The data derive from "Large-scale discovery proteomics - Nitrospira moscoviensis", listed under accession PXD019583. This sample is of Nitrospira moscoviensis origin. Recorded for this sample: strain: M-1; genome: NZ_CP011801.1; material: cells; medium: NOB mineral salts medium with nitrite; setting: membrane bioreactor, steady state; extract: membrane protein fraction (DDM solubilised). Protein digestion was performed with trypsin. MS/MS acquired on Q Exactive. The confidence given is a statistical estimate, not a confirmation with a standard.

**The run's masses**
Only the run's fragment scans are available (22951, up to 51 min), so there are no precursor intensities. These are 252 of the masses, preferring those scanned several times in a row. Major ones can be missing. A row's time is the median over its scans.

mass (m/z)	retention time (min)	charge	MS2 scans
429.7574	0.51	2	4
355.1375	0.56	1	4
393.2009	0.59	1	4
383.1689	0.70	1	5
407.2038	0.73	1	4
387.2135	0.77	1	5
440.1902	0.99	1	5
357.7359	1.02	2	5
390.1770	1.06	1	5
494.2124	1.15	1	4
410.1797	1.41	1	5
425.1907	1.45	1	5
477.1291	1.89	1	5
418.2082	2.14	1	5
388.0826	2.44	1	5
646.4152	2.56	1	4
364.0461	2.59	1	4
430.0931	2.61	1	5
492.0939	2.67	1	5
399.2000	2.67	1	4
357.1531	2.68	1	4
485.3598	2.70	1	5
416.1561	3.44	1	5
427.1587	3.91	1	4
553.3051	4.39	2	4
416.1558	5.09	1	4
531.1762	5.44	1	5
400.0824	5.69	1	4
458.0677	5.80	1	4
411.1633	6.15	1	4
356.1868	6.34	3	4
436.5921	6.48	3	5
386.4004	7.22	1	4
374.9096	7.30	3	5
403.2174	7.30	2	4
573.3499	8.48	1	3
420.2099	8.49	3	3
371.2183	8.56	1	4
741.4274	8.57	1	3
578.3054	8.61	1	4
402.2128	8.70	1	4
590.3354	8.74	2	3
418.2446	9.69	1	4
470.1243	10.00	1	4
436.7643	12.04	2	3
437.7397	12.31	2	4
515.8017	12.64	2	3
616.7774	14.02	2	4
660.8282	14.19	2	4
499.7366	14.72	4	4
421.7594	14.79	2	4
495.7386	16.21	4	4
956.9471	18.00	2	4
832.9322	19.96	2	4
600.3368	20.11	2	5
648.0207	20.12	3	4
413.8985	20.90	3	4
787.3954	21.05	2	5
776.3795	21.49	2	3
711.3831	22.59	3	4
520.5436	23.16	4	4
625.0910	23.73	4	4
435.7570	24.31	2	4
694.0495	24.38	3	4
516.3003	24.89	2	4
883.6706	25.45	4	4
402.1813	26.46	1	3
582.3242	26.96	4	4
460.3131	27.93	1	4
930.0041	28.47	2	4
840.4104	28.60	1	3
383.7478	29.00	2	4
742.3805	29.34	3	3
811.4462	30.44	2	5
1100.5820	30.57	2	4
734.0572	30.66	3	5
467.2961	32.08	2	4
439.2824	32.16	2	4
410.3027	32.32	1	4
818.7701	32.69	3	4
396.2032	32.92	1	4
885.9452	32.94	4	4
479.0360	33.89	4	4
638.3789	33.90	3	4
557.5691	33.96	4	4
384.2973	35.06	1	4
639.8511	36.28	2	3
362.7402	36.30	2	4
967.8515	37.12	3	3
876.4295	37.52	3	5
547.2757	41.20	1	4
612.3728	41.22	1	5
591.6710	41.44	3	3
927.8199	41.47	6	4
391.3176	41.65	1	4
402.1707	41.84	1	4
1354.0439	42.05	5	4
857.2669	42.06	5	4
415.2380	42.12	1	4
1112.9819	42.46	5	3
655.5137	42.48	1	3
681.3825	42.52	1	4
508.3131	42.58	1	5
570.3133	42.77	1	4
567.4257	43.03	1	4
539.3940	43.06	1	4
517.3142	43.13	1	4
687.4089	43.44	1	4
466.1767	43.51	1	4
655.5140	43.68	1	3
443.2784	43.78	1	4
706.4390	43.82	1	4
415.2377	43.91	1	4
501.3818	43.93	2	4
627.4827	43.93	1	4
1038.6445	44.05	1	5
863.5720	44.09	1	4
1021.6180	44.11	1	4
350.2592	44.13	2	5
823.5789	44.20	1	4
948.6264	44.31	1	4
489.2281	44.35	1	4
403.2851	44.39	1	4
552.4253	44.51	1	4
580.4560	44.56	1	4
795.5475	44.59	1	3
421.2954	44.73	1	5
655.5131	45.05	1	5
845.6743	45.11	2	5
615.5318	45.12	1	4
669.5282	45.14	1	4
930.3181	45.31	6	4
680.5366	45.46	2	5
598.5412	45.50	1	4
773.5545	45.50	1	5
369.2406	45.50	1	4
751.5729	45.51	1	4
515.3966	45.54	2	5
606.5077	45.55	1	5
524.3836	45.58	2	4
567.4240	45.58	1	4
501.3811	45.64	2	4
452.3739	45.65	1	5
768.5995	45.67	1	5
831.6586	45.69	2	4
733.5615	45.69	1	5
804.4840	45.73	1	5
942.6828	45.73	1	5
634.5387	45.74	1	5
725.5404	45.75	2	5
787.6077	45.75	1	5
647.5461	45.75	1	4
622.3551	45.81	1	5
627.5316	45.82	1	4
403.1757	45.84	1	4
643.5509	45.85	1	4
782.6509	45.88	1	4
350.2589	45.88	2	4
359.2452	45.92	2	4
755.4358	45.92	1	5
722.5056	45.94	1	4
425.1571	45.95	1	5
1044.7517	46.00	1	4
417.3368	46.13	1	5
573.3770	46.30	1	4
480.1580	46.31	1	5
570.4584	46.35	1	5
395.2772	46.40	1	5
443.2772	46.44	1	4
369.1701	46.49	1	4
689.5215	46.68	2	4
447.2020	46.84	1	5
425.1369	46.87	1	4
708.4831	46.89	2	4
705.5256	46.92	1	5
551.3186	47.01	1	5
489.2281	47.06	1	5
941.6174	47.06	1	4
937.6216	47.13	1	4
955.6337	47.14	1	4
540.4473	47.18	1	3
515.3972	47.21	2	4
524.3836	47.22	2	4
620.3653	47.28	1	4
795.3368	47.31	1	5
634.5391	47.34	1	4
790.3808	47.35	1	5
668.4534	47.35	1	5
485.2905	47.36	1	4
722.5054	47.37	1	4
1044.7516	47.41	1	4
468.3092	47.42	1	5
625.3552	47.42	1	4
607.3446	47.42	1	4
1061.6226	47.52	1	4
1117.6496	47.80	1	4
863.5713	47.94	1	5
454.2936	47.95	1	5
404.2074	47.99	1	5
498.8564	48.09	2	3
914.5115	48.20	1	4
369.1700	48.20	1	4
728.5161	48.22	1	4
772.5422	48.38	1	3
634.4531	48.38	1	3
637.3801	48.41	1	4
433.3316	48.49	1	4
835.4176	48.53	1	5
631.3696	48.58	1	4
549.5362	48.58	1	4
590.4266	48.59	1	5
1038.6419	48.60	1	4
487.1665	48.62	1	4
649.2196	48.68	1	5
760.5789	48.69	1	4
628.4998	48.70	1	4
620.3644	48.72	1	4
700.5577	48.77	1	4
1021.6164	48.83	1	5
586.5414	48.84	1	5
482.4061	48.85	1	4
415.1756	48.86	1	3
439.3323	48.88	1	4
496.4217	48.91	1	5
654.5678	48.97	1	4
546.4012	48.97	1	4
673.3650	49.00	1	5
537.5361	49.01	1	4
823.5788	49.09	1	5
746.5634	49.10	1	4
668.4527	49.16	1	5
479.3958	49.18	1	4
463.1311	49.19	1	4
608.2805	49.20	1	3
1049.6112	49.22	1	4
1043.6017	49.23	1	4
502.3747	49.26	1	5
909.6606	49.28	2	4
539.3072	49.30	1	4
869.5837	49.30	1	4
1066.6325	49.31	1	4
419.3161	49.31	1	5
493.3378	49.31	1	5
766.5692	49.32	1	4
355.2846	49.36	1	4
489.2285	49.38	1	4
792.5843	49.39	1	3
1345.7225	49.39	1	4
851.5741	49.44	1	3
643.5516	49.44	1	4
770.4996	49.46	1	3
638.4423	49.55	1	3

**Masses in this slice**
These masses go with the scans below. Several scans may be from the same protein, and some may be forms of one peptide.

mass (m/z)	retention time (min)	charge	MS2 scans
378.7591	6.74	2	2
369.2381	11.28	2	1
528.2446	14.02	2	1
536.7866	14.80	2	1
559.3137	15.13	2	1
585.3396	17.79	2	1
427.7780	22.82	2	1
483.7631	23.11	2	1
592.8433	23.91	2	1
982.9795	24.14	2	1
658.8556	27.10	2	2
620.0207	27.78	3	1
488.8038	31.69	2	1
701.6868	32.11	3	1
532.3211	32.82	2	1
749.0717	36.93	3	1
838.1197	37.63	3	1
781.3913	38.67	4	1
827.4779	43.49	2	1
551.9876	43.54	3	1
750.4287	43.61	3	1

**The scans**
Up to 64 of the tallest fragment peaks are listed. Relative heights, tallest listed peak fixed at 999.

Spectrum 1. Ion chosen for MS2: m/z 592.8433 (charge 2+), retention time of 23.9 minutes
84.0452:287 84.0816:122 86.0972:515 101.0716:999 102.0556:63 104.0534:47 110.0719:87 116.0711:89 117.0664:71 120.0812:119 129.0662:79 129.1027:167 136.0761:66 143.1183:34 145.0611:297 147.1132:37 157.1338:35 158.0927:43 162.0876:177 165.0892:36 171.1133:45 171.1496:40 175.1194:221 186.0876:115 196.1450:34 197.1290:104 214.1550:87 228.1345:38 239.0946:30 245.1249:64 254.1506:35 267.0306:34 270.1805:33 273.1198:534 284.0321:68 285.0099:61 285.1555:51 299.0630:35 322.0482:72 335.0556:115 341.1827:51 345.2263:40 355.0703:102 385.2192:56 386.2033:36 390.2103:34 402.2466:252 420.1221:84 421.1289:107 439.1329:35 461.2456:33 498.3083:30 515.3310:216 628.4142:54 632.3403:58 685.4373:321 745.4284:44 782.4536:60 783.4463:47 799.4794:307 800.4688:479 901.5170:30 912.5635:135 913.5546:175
Candidate: SGQINGLIGGLR
Reliability: 99%
Protein: Uncharacterized protein (NITMOv2_3298, A0A0K2GFG2)
Peak labels: 175.12: y1 +R, 345.23: y3 +GL, 402.25: y4 +G, 515.33: y5 +I, 628.41: y6 +L, 685.44: y7 +G, 799.48: y8 +N, 912.56: y9 +I, 145.06: b2 +SG, 273.12: b3 +Q, 386.20: b4 +I, 158.09: y1-NH3, 385.22: y4-NH3, 498.31: y5-NH3, 782.45: y8-NH3, 117.07: a2, 245.12: a3, 143.12: GL-CO internal, 171.11: GL internal, 186.09: GQ internal, 228.13: IN internal, 285.16: ING internal, 84.05: Imm-Q-NH3, 86.10: Imm-L/I, 101.07: Imm-Q

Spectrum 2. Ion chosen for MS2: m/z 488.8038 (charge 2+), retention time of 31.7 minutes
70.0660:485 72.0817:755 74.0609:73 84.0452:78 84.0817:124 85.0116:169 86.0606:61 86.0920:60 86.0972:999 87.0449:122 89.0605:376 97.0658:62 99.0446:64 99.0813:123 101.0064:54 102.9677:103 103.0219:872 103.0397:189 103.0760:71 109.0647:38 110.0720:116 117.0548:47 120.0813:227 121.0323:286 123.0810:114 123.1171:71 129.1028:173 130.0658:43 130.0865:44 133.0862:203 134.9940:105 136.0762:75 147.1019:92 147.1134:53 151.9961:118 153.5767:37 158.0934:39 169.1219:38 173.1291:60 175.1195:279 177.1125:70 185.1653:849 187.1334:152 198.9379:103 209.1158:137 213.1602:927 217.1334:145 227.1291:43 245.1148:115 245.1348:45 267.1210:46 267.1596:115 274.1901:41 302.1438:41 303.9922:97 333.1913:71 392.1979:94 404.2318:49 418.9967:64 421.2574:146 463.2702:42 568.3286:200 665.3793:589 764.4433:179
Candidate: LVVPFFVR
Reliability: 99%
Protein: histidine kinase (NITMOv2_0569, A0A0K2G7U8)
Peak labels: 175.12: y1 +R, 274.19: y2 +V, 421.26: y3 +F, 568.33: y4 +F, 665.38: y5 +P, 333.19: y5(2+), 764.44: y6 +V, 213.16: b2 +LV, 158.09: y1-NH3, 404.23: y3-NH3, 185.17: a2, 392.20: PFF internal, 70.07: Imm-P, 72.08: Imm-V, 86.10: Imm-L/I, 120.08: Imm-F

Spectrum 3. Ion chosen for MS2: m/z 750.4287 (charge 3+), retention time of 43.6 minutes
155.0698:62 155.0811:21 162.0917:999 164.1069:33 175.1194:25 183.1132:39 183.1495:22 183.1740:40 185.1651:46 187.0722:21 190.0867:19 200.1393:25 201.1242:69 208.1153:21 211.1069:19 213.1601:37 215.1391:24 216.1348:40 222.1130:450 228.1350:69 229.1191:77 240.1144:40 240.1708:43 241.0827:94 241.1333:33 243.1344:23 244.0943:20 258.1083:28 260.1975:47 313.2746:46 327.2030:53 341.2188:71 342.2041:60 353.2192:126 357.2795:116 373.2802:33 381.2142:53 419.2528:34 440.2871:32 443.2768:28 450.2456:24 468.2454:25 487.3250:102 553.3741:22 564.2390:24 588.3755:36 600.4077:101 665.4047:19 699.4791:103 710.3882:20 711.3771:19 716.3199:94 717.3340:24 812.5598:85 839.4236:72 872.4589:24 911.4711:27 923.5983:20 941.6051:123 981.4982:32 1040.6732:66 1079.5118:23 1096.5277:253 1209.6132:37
Candidate: [Gln->pyro-Glu]-QVGISKNEAADIVELVLNLLK
Reliability: 99%
Protein: Integration host factor subunit alpha (ihfA, A0A0K2GJN3)
Peak labels: 260.20: y2 +LK, 373.28: y3 +L, 487.33: y4 +N, 600.41: y5 +L, 699.48: y6 +V, 812.56: y7 +L, 941.61: y8 +E, 1040.67: y9 +V, 211.11: b2 +[Gln->pyro-Glu]-QV, 381.21: b4 +GI, 468.25: b5 +S, 710.39: b7 +KN, 839.42: b8 +E, 981.50: b10 +AA, 1096.53: b11 +D, 1209.61: b12 +I, 923.60: y8-H2O, 1079.51: b11-NH3, 183.11: a2, 353.22: a4, 258.11: AAD internal, 327.20: VLN internal, 341.22: LNL internal, 342.20: IVE internal, 440.29: LVLN internal

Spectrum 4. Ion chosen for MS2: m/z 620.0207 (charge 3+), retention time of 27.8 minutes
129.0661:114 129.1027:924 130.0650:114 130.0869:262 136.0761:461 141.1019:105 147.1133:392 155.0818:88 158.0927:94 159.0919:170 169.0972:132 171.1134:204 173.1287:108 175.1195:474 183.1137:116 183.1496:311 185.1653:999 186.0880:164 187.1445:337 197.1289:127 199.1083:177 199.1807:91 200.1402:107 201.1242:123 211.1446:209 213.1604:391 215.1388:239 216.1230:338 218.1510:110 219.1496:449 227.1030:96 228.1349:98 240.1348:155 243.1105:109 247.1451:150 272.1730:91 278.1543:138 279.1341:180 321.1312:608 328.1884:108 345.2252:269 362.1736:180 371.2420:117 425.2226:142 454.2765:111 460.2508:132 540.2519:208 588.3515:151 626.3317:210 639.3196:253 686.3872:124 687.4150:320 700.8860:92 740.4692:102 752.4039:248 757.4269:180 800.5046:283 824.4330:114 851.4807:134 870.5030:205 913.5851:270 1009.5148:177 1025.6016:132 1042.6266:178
Candidate: IVFVDNQELIVKDAVR
Reliability: 99%
Protein: Uncharacterized protein (NITMOv2_3171, A0A0K2GF33)
Peak labels: 175.12: y1 +R, 345.23: y3 +AV, 460.25: y4 +D, 588.35: y5 +K, 687.42: y6 +V, 800.50: y7 +I, 913.59: y8 +L, 1042.63: y9 +E, 213.16: b2 +IV, 757.43: b13(2+), 158.09: y1-NH3, 1025.60: y9-NH3, 185.17: a2, 362.17: FVD internal
Likely interfering peptide: GDVRPTPTGQVIVDFMK, charge 3, m/z 620.66; its peaks: 147.11: y1, 278.15: y2, 425.22: y3, 540.25: y4, 626.33: b6, 639.32: y5, 752.40: y6, 824.43: b8, 1009.51: b10

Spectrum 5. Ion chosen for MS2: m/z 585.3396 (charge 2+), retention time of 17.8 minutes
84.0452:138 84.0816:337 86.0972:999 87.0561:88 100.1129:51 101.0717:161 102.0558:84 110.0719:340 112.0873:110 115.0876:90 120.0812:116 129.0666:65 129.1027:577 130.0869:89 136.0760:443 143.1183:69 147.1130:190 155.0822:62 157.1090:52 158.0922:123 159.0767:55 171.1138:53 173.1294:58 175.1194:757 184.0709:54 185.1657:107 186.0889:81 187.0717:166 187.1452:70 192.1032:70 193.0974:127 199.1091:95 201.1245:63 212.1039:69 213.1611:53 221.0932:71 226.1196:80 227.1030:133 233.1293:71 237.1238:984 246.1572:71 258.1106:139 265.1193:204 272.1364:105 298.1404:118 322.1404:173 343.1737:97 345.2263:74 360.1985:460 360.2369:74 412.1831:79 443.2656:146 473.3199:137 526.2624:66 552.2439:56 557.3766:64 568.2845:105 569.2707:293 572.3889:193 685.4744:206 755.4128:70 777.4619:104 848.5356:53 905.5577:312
Candidate: TYGYLVIGRK
Reliability: 99%
Protein: histidine kinase (NITMOv2_0569, A0A0K2G7U8)
Peak labels: 147.11: y1 +K, 360.24: y3 +GR, 473.32: y4 +I, 572.39: y5 +V, 685.47: y6 +L, 848.54: y7 +Y, 905.56: y8 +G, 265.12: b2 +TY, 322.14: b3 +G, 129.10: y1-H2O, 130.09: y1-NH3, 237.12: a2, 84.08: Imm-K-NH3, 86.10: Imm-L/I, 112.09: Imm-R-NH3, 136.08: Imm-Y

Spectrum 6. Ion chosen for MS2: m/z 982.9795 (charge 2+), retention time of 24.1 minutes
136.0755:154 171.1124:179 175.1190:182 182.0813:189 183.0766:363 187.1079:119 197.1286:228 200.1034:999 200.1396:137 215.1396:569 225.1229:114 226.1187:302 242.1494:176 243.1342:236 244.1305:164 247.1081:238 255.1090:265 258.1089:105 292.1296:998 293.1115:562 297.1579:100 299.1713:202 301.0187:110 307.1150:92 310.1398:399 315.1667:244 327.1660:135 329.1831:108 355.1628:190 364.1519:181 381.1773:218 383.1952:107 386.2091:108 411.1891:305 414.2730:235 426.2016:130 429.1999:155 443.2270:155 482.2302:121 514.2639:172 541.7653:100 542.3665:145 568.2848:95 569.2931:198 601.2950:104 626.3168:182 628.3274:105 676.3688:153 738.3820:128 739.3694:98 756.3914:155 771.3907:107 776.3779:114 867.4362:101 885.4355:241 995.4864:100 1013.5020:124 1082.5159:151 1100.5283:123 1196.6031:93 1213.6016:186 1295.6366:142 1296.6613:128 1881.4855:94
Candidate: ELADAKQEGASLQGSVAQY
Reliability: 99%
Protein: Uncharacterized protein (NITMOv2_2039, A0A0K2GBX7)
Peak labels: 182.08: y1 +Y, 310.14: y2 +Q, 381.18: y3 +A, 243.13: b2 +EL, 429.20: b4 +AD, 628.33: b6 +AK, 756.39: b7 +Q, 885.44: b8 +E, 1013.50: b10 +GA, 1100.53: b11 +S, 1213.60: b12 +L, 292.13: y2-H2O, 293.11: y2-NH3, 364.15: y3-NH3, 225.12: b2-H2O, 411.19: b4-H2O, 482.23: b5-H2O, 738.38: b7-H2O, 739.37: b7-NH3, 867.44: b8-H2O, 995.49: b10-H2O, 1082.52: b11-H2O, 541.77: b11-H2O(2+), 1196.60: b12-NH3, 215.14: a2, 226.12: GSV-H2O internal, 244.13: GSV internal, 258.11: ADA internal, 299.17: LQG internal, 315.17: DAK internal, 329.18: SLQ internal, 443.23: DAKQ internal, 136.08: Imm-Y

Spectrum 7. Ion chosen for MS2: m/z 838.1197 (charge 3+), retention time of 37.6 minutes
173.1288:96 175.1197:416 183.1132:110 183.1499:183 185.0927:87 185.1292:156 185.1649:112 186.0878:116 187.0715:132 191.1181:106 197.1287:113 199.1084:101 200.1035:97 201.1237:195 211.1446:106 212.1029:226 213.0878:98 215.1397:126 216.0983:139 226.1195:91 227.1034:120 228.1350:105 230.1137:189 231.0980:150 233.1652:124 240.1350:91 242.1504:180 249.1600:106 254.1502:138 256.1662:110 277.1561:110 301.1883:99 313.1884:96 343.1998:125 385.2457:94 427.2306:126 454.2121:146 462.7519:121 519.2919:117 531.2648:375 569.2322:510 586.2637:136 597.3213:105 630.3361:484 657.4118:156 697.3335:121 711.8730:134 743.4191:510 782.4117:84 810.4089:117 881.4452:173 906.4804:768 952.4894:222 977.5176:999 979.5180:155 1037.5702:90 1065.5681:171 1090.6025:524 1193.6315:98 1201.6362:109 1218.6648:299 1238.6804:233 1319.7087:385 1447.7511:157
Candidate: [Gln->pyro-Glu]-QRADDKLAALQTQLAYLVNQNR
Reliability: 99%
Protein: Uncharacterized protein (NITMOv2_2039, A0A0K2GBX7)
Peak labels: 175.12: y1 +R, 531.26: y4 +NQN, 630.34: y5 +V, 743.42: y6 +L, 906.48: y7 +Y, 977.52: y8 +A, 1090.60: y9 +L, 1218.66: y10 +Q, 1319.71: y11 +T, 569.23: b5, 697.33: b6 +K, 810.41: b7 +L, 881.45: b8 +A, 952.49: b9 +A, 1065.57: b10 +L, 1193.63: b11 +Q, 597.32: b11(2+), 711.87: b13(2+) +TQ, 1201.64: y10-NH3, 1037.57: a10, 185.13: LA internal, 187.07: AD internal, 212.10: QT-H2O internal, 230.11: QT internal, 242.15: LQ internal, 249.16: YL-CO internal, 256.17: LAA internal, 277.16: YL internal, 313.19: ALQ internal, 343.20: LQT internal

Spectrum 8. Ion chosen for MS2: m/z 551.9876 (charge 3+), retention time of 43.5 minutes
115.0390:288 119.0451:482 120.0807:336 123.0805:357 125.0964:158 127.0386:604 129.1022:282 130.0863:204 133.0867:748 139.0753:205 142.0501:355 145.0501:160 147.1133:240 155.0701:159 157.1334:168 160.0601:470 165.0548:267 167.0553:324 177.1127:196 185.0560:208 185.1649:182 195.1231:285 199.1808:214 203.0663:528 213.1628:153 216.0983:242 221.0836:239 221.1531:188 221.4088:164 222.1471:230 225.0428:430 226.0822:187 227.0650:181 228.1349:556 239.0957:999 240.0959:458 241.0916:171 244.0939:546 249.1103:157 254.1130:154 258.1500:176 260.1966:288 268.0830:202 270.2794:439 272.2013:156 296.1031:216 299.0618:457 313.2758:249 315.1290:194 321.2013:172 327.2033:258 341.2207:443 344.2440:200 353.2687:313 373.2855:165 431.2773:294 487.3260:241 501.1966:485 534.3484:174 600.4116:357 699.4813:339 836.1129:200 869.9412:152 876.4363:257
Compared with scan 3, the neutral mass is about 595.32 Da lighter. Shared peaks include scan 3's y2, y3, y4, y5 and y6. Moved by the same mass: scan 3's b8 to 244.09 (b2 here), b11 to 501.20 (b5 here).
Candidate: NEAADIVELVLNLLK
Reliability: 99%
Protein: Integration host factor subunit alpha (ihfA, A0A0K2GJN3)
Peak labels: 147.11: y1 +K, 260.20: y2 +L, 373.29: y3 +L, 487.33: y4 +N, 600.41: y5 +L, 699.48: y6 +V, 244.09: b2 +NE, 315.13: b3 +A, 501.20: b5 +AD, 129.10: y1-H2O, 130.09: y1-NH3, 226.08: b2-H2O, 227.07: b2-NH3, 216.10: a2

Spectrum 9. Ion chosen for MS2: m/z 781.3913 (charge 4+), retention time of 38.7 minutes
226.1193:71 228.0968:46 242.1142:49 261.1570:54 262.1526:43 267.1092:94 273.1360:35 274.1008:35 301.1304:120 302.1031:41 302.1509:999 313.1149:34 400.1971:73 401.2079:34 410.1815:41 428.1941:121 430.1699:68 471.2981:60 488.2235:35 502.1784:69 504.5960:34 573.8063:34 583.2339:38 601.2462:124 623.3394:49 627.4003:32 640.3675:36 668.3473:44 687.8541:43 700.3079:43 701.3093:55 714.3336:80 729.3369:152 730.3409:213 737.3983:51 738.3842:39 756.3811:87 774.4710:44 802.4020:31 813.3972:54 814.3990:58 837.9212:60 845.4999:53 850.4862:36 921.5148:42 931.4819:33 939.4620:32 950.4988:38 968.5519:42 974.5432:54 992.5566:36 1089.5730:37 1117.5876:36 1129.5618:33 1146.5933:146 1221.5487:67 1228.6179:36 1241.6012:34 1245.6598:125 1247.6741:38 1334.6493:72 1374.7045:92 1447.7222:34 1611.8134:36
Candidate: unassigned

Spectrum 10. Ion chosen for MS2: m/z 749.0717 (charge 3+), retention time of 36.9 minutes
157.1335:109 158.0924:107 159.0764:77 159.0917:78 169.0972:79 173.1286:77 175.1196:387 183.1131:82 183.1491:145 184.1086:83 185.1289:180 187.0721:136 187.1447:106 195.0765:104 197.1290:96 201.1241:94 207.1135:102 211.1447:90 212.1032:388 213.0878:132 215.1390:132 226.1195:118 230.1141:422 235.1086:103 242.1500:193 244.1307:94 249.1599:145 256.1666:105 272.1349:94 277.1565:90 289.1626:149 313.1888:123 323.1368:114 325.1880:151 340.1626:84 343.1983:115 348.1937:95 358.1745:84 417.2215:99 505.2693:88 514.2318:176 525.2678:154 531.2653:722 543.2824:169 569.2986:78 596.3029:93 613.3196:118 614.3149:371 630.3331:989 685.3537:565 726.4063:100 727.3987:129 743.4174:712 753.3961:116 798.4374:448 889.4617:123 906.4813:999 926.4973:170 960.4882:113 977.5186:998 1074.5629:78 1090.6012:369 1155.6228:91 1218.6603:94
Compared with scan 7, this peptide measures about 267.14 Da lighter. Recurring here: that scan's y1, y4, y5, y6, y7, y8, y9 and y10. Moved by the same mass: that scan's b8 to 614.31 (b6 here), b9 to 685.35 (b7 here), b10 to 798.44 (b8 here), b11 to 926.50 (b9 here).
Candidate: ADDKLAALQTQLAYLVNQNR
Reliability: 99%
Protein: Uncharacterized protein (NITMOv2_2039, A0A0K2GBX7)
Peak labels: 175.12: y1 +R, 289.16: y2 +N, 417.22: y3 +Q, 531.27: y4 +N, 630.33: y5 +V, 743.42: y6 +L, 906.48: y7 +Y, 977.52: y8 +A, 1090.60: y9 +L, 1218.66: y10 +Q, 187.07: b2 +AD, 543.28: b5 +DKL, 614.31: b6 +A, 685.35: b7 +A, 798.44: b8 +L, 926.50: b9 +Q, 158.09: y1-NH3, 272.13: y2-NH3, 889.46: y7-NH3, 960.49: y8-NH3, 525.27: b5-H2O, 596.30: b6-H2O, 505.27: b10-H2O(2+), 569.30: b11-H2O(2+), 159.08: a2, 157.13: LA-CO internal, 185.13: LA internal, 207.11: AY-CO internal, 212.10: QT-H2O internal, 230.11: QT internal, 235.11: AY internal, 242.15: LQ internal, 244.13: DK internal, 249.16: YL-CO internal, 256.17: LAA internal, 277.16: YL internal, 313.19: ALQ internal, 325.19: LQT-H2O internal, 340.16: QTQ-H2O internal, 343.20: LQT internal, 348.19: LAY internal, 358.17: QTQ internal

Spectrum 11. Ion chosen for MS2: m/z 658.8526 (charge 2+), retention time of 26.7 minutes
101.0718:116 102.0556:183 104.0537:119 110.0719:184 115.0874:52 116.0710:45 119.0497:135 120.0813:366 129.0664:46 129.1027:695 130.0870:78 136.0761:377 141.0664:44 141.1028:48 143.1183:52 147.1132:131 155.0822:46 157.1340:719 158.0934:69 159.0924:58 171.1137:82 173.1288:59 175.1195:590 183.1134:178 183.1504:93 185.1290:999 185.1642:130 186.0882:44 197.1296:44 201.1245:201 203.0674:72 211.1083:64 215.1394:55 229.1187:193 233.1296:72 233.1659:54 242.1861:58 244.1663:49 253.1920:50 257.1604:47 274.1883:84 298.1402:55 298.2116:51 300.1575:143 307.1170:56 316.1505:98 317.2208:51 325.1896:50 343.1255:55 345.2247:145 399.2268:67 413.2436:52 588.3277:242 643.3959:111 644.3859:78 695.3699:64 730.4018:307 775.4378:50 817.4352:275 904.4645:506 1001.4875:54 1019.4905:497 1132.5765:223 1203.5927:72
Candidate: LALDSSAAGWAVR
Reliability: 99%
Protein: histidine kinase (NITMOv2_0569, A0A0K2G7U8)
Peak labels: 175.12: y1 +R, 274.19: y2 +V, 345.22: y3 +A, 588.33: y5 +GW, 730.40: y7 +AA, 817.44: y8 +S, 904.46: y9 +S, 1019.49: y10 +D, 1132.58: y11 +L, 185.13: b2 +LA, 298.21: b3 +L, 413.24: b4 +D, 158.09: y1-NH3, 257.16: y2-NH3, 1001.49: y10-H2O, 157.13: a2, 101.07: AG-CO internal, 129.07: AG internal, 143.12: AV-CO internal, 171.11: AV internal, 201.12: LD-CO internal, 203.07: DS internal, 229.12: LD internal, 298.14: LDS-H2O internal, 300.16: ALD internal, 316.15: LDS internal, 159.09: Imm-W

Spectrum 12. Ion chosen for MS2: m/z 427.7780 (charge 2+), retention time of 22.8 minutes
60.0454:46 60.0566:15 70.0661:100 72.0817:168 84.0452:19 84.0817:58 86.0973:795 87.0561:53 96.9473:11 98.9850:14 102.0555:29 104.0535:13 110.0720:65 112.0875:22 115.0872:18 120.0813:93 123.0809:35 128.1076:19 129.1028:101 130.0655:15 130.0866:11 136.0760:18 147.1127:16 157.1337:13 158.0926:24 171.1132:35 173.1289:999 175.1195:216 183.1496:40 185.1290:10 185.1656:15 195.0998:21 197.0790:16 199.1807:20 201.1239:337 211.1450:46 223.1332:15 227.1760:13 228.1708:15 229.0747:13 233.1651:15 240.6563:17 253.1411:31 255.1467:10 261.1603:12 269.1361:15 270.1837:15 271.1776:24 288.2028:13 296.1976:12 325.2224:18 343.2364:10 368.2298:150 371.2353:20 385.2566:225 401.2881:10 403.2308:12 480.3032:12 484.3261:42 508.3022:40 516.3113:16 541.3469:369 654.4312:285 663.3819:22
Candidate: SLLGVPLR
Reliability: 99%
Protein: histidine kinase (NITMOv2_0569, A0A0K2G7U8)
Peak labels: 175.12: y1 +R, 288.20: y2 +L, 385.26: y3 +P, 484.33: y4 +V, 541.35: y5 +G, 271.18: y5(2+), 654.43: y6 +L, 201.12: b2 +SL, 158.09: y1-NH3, 368.23: y3-NH3, 296.20: b3-H2O, 60.05: a1, 173.13: a2, 171.11: LG internal, 183.15: PL-CO internal, 199.18: LL-CO internal, 211.15: PL internal, 227.18: LL internal, 270.18: LGV internal, 70.07: Imm-P, 72.08: Imm-V, 86.10: Imm-L/I, 112.09: Imm-R-NH3
Likely interfering peptide: RLTHLFLLDR, charge 3, m/z 428.59; its peaks: 403.23: y3, 508.30: b4, 516.31: y4, 663.38: y5

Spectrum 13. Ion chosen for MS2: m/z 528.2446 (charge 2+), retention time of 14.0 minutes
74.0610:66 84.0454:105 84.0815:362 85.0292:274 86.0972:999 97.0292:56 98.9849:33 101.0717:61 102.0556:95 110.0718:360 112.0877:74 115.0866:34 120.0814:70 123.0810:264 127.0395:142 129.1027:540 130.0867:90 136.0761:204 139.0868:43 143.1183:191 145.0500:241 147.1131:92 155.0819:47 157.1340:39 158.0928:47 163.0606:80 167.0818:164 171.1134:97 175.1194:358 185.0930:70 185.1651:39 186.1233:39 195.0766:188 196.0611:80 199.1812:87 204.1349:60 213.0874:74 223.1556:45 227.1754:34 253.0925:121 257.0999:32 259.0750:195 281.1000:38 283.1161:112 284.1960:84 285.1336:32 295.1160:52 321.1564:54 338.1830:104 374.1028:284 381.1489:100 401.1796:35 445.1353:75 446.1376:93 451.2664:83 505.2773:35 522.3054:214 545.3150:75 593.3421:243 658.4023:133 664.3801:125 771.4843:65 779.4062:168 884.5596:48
Candidate: EM[Oxidation]DAAALYR
Reliability: 99%
Protein: Uncharacterized protein (NITMOv2_2039, A0A0K2GBX7)
Peak labels: 175.12: y1 +R, 338.18: y2 +Y, 451.27: y3 +L, 522.31: y4 +A, 593.34: y5 +A, 664.38: y6 +A, 779.41: y7 +D, 158.09: y1-NH3, 321.16: y2-NH3, 505.28: y4-NH3, 213.09: b2-CH4SO, 259.08: b2-H2O, 374.10: b3-H2O, 445.14: b4-H2O, 102.06: a1, 84.05: Imm-E-H2O, 86.10: Imm-L/I, 112.09: Imm-R-NH3, 136.08: Imm-Y

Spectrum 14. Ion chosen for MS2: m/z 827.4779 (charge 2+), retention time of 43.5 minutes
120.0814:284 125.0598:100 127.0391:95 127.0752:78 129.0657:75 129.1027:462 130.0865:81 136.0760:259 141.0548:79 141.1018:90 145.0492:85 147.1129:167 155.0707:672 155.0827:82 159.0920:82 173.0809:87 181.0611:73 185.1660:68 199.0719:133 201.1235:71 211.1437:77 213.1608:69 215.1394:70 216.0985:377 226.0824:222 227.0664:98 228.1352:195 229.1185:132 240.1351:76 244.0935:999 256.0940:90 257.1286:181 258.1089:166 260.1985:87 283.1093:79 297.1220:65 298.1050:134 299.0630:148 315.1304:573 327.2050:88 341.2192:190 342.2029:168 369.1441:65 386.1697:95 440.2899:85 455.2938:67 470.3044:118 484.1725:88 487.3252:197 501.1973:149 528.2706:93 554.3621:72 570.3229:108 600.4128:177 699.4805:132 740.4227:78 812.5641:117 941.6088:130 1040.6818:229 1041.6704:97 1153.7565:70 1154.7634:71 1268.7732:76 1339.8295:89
Same neutral mass as scan 8, at another charge and at about the same time. The peaks in common include scan 8's b2, b3, b5, y1, y2, y4, y5 and y6.
Candidate: NEAADIVELVLNLLK
Reliability: 99%
Protein: Integration host factor subunit alpha (ihfA, A0A0K2GJN3)
Peak labels: 147.11: y1 +K, 260.20: y2 +L, 487.33: y4 +NL, 600.41: y5 +L, 699.48: y6 +V, 812.56: y7 +L, 941.61: y8 +E, 1040.68: y9 +V, 1153.76: y10 +I, 1268.77: y11 +D, 1339.83: y12 +A, 244.09: b2 +NE, 315.13: b3 +A, 386.17: b4 +A, 501.20: b5 +D, 129.10: y1-H2O, 130.09: y1-NH3, 470.30: y4-NH3, 226.08: b2-H2O, 227.07: b2-NH3, 297.12: b3-H2O, 298.11: b3-NH3, 369.14: b4-NH3, 484.17: b5-NH3, 216.10: a2, 185.17: IV-CO internal, 201.12: DI-CO internal, 213.16: IV internal, 228.14: LN internal, 229.12: DI internal, 258.11: AAD internal, 327.21: VLN internal, 341.22: LNL internal, 342.20: IVE internal, 440.29: LVLN internal, 1154.76: y10 M+1

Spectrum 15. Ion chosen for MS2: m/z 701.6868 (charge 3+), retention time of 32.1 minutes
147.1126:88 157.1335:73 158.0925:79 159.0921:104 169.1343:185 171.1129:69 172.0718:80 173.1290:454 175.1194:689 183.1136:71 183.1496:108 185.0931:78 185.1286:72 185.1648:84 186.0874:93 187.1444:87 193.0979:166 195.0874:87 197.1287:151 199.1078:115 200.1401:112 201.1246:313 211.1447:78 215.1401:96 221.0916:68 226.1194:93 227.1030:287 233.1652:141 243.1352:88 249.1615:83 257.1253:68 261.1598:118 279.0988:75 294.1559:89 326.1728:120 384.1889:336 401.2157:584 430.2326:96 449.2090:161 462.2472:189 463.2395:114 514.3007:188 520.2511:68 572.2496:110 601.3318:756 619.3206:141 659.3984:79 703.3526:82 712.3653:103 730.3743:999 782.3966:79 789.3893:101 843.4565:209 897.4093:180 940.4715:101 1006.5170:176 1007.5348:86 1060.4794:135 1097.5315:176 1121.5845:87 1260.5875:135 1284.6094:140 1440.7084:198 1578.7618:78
Candidate: ISPEVHGVYDYIESLPER
Reliability: 99%
Protein: Uncharacterized protein (NITMOv2_3298, A0A0K2GFG2)
Peak labels: 175.12: y1 +R, 401.22: y3 +PE, 514.30: y4 +L, 601.33: y5 +S, 730.37: y6 +E, 843.46: y7 +I, 1006.52: y8 +Y, 1284.61: y10 +YD, 1440.71: y12 +GV, 789.39: y13(2+) +H, 201.12: b2 +IS, 1097.53: b10, 1260.59: b11 +Y, 158.09: y1-NH3, 384.19: y3-NH3, 712.37: y6-H2O, 183.11: b2-H2O, 173.13: a2, 183.15: LP-CO internal, 185.09: SP internal, 195.09: HG internal, 199.11: PE-CO internal, 211.14: LP internal, 215.14: IE-CO internal, 227.10: PE internal, 243.14: IE internal, 279.10: YD internal, 294.16: VHG internal, 326.17: PEV internal, 520.25: PEVHG internal, 619.32: PEVHGV internal

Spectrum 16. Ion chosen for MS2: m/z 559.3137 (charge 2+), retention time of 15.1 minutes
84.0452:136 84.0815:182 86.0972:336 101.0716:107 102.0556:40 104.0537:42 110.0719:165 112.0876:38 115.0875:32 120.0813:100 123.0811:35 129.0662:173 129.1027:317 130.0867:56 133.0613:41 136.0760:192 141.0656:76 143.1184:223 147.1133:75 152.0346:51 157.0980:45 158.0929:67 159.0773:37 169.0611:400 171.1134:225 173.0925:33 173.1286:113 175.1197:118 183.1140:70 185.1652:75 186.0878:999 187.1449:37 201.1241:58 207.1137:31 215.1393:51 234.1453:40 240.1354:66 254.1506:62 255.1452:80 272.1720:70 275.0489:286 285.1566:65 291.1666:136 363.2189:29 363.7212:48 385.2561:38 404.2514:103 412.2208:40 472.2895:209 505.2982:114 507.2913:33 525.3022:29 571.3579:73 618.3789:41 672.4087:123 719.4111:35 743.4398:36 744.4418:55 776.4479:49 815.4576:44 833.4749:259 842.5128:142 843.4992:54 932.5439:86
Candidate: GQVGGTLTLGSK
Reliability: 99%
Protein: histidine kinase (NITMOv2_0569, A0A0K2G7U8)
Peak labels: 147.11: y1 +K, 234.15: y2 +S, 291.17: y3 +G, 404.25: y4 +L, 505.30: y5 +T, 618.38: y6 +L, 776.45: y8 +GT, 833.47: y9 +G, 932.54: y10 +V, 186.09: b2 +GQ, 285.16: b3 +V, 129.10: y1-H2O, 130.09: y1-NH3, 815.46: y9-H2O, 169.06: b2-NH3, 158.09: a2, 84.05: Imm-Q-NH3, 84.08: Imm-K-NH3, 86.10: Imm-L/I, 101.07: Imm-Q

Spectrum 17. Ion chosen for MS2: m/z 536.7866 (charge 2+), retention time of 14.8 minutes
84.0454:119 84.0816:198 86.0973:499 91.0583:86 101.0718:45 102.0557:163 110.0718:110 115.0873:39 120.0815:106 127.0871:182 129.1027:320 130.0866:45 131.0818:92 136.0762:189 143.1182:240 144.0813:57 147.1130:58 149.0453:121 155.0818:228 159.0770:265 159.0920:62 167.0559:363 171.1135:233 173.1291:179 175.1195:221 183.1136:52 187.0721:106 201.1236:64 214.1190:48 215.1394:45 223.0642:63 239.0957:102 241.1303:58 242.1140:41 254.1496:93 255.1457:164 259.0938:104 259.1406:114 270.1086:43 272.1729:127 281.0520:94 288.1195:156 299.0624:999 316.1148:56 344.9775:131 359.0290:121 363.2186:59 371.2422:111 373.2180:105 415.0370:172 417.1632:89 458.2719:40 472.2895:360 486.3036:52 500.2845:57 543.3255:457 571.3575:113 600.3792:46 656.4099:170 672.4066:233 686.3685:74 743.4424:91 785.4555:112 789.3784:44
Candidate: TGEEIGITPR
Reliability: 99%
Protein: Integration host factor subunit alpha (ihfA, A0A0K2GJN3)
Peak labels: 175.12: y1 +R, 272.17: y2 +P, 373.22: y3 +T, 486.30: y4 +I, 543.33: y5 +G, 656.41: y6 +I, 785.46: y7 +E, 159.08: b2 +TG, 288.12: b3 +E, 417.16: b4 +E, 255.15: y2-NH3, 270.11: b3-H2O, 131.08: a2, 316.11: GEE internal, 84.05: Imm-E-H2O, 86.10: Imm-L/I, 102.06: Imm-E

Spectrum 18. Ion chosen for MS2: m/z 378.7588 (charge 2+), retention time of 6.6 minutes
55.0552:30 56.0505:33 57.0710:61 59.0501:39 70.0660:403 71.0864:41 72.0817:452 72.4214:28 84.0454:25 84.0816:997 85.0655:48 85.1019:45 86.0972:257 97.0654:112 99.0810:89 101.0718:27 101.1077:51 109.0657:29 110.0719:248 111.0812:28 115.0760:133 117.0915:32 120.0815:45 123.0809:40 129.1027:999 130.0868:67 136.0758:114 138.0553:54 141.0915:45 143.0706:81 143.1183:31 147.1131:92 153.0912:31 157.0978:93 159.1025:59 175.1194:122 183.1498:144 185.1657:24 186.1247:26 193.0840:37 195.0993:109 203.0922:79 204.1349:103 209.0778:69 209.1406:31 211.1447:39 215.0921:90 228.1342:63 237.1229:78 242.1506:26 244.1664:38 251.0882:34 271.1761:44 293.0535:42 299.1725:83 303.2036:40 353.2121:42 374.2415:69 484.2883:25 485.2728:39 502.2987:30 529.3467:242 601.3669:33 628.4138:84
Candidate: unassigned

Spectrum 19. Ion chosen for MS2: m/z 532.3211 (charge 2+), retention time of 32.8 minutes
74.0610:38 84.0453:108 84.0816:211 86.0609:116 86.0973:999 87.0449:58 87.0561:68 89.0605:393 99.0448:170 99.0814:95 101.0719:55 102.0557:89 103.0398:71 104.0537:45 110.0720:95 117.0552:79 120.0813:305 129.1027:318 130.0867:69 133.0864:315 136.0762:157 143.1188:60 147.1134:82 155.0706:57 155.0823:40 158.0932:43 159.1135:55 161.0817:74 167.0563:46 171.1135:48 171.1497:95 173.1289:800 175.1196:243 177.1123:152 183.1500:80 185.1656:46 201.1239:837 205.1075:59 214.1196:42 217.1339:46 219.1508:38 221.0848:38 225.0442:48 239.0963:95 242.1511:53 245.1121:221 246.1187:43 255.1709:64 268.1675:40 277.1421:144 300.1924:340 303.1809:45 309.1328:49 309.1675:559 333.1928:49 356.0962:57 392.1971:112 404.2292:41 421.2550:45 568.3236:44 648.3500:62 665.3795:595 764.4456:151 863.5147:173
Compared with scan 2, the neutral mass is about 87.03 Da heavier. The peaks in common include that scan's y1, y3, y4, y5, y5(2+) and y6. Moved by the same mass: scan 2's b2 to 300.19 (b3 here).
Candidate: SLVVPFFVR
Reliability: 99%
Protein: histidine kinase (NITMOv2_0569, A0A0K2G7U8)
Peak labels: 175.12: y1 +R, 421.26: y3 +FV, 568.32: y4 +F, 665.38: y5 +P, 333.19: y5(2+), 764.45: y6 +V, 863.51: y7 +V, 201.12: b2 +SL, 300.19: b3 +V, 158.09: y1-NH3, 404.23: y3-NH3, 648.35: y5-NH3, 173.13: a2, 392.20: PFF internal, 86.10: Imm-L/I, 120.08: Imm-F

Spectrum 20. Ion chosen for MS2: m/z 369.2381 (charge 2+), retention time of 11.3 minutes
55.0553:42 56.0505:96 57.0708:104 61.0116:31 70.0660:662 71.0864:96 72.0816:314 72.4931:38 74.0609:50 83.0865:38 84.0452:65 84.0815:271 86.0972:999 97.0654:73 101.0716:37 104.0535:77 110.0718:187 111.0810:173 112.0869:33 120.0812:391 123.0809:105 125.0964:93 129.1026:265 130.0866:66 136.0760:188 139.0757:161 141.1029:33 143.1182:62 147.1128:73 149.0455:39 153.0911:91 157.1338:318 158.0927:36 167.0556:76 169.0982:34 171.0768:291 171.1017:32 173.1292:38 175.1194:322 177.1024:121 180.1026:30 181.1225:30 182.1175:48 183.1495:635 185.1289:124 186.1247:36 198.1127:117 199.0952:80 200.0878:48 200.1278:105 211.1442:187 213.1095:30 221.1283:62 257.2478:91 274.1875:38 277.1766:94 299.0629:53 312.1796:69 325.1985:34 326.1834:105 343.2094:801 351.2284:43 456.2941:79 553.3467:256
Candidate: LAPLPAR
Reliability: 95%
Protein: Uncharacterized protein (NITMOv2_2039, A0A0K2GBX7)
Peak labels: 175.12: y1 +R, 343.21: y3 +PA, 456.29: y4 +L, 553.35: y5 +P, 277.18: y5(2+), 185.13: b2 +LA, 158.09: y1-NH3, 325.20: y3-H2O, 326.18: y3-NH3, 157.13: a2, 141.10: AP-CO internal, 169.10: AP internal, 183.15: PL-CO internal, 211.14: PL internal, 70.07: Imm-P, 86.10: Imm-L/I, 112.09: Imm-R-NH3

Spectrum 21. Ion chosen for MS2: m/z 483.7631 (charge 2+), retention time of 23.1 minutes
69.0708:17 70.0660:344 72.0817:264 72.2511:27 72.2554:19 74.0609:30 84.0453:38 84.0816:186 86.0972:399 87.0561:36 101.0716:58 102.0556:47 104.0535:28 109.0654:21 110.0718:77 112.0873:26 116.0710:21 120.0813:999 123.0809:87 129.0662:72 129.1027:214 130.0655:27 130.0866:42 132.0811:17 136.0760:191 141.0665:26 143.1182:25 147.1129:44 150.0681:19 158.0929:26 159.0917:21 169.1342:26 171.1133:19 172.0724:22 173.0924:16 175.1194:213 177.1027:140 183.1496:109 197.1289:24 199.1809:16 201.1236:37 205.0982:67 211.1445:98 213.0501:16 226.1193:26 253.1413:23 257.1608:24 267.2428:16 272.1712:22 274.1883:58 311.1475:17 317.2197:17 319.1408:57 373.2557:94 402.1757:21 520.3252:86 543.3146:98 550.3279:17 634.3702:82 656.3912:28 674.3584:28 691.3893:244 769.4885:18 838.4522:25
Candidate: AGFGNFVVR
Reliability: 99%
Protein: Integration host factor subunit alpha (ihfA, A0A0K2GJN3)
Peak labels: 175.12: y1 +R, 274.19: y2 +V, 373.26: y3 +V, 520.33: y4 +F, 634.37: y5 +N, 691.39: y6 +G, 838.45: y7 +F, 129.07: b2 +AG, 158.09: y1-NH3, 257.16: y2-NH3, 674.36: y6-NH3, 101.07: a2, 172.07: GN internal, 177.10: GF-CO internal, 205.10: GF internal, 319.14: FGN internal, 72.08: Imm-V, 87.06: Imm-N, 112.09: Imm-R-NH3, 120.08: Imm-F

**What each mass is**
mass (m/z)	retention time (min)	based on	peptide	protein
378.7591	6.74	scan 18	unknown	-
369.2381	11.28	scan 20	LAPLPAR	Uncharacterized protein (A0A0K2GBX7)
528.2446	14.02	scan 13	EM[Oxidation]DAAALYR	Uncharacterized protein (A0A0K2GBX7)
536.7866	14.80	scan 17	TGEEIGITPR	ihfA
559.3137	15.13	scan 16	GQVGGTLTLGSK	histidine kinase (A0A0K2G7U8)
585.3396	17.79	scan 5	TYGYLVIGRK	histidine kinase (A0A0K2G7U8)
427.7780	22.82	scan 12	SLLGVPLR	histidine kinase (A0A0K2G7U8)
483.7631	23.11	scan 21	AGFGNFVVR	ihfA
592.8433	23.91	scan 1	SGQINGLIGGLR	Uncharacterized protein (A0A0K2GFG2)
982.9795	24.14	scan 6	ELADAKQEGASLQGSVAQY	Uncharacterized protein (A0A0K2GBX7)
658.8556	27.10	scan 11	LALDSSAAGWAVR	histidine kinase (A0A0K2G7U8)
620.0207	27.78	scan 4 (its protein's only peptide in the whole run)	IVFVDNQELIVKDAVR	Uncharacterized protein (A0A0K2GF33) (rests on one peptide)
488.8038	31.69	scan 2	LVVPFFVR	histidine kinase (A0A0K2G7U8)
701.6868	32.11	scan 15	ISPEVHGVYDYIESLPER	Uncharacterized protein (A0A0K2GFG2)
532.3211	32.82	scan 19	SLVVPFFVR	histidine kinase (A0A0K2G7U8)
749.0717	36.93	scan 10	ADDKLAALQTQLAYLVNQNR	Uncharacterized protein (A0A0K2GBX7)
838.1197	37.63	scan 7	[Gln->pyro-Glu]-QRADDKLAALQTQLAYLVNQNR	Uncharacterized protein (A0A0K2GBX7)
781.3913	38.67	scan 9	unknown	-
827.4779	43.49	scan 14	NEAADIVELVLNLLK	ihfA
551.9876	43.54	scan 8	NEAADIVELVLNLLK	ihfA
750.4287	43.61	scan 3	[Gln->pyro-Glu]-QVGISKNEAADIVELVLNLLK	ihfA

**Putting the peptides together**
- Scans 1 and 15: 2 peptides of Uncharacterized protein (NITMOv2_3298, A0A0K2GFG2). These scans cover residues 37-54 and 215-226 of its 279 residues.
- Scans 2, 5, 11, 12, 16 and 19: 6 peptides of histidine kinase (NITMOv2_0569, A0A0K2G7U8). These scans cover residues 117-124, 129-138, 263-275 and 306-326 of its 627 residues.
- Scans 3, 8, 14, 17 and 21: 4 peptides of Integration host factor subunit alpha (ihfA, A0A0K2GJN3). These scans cover residues 13-33, 45-53 and 65-74 of its 91 residues.
- Scans 6, 7, 10, 13 and 20: 5 peptides of Uncharacterized protein (NITMOv2_2039, A0A0K2GBX7). These scans cover residues 76-106, 111-129 and 138-144 of its 229 residues.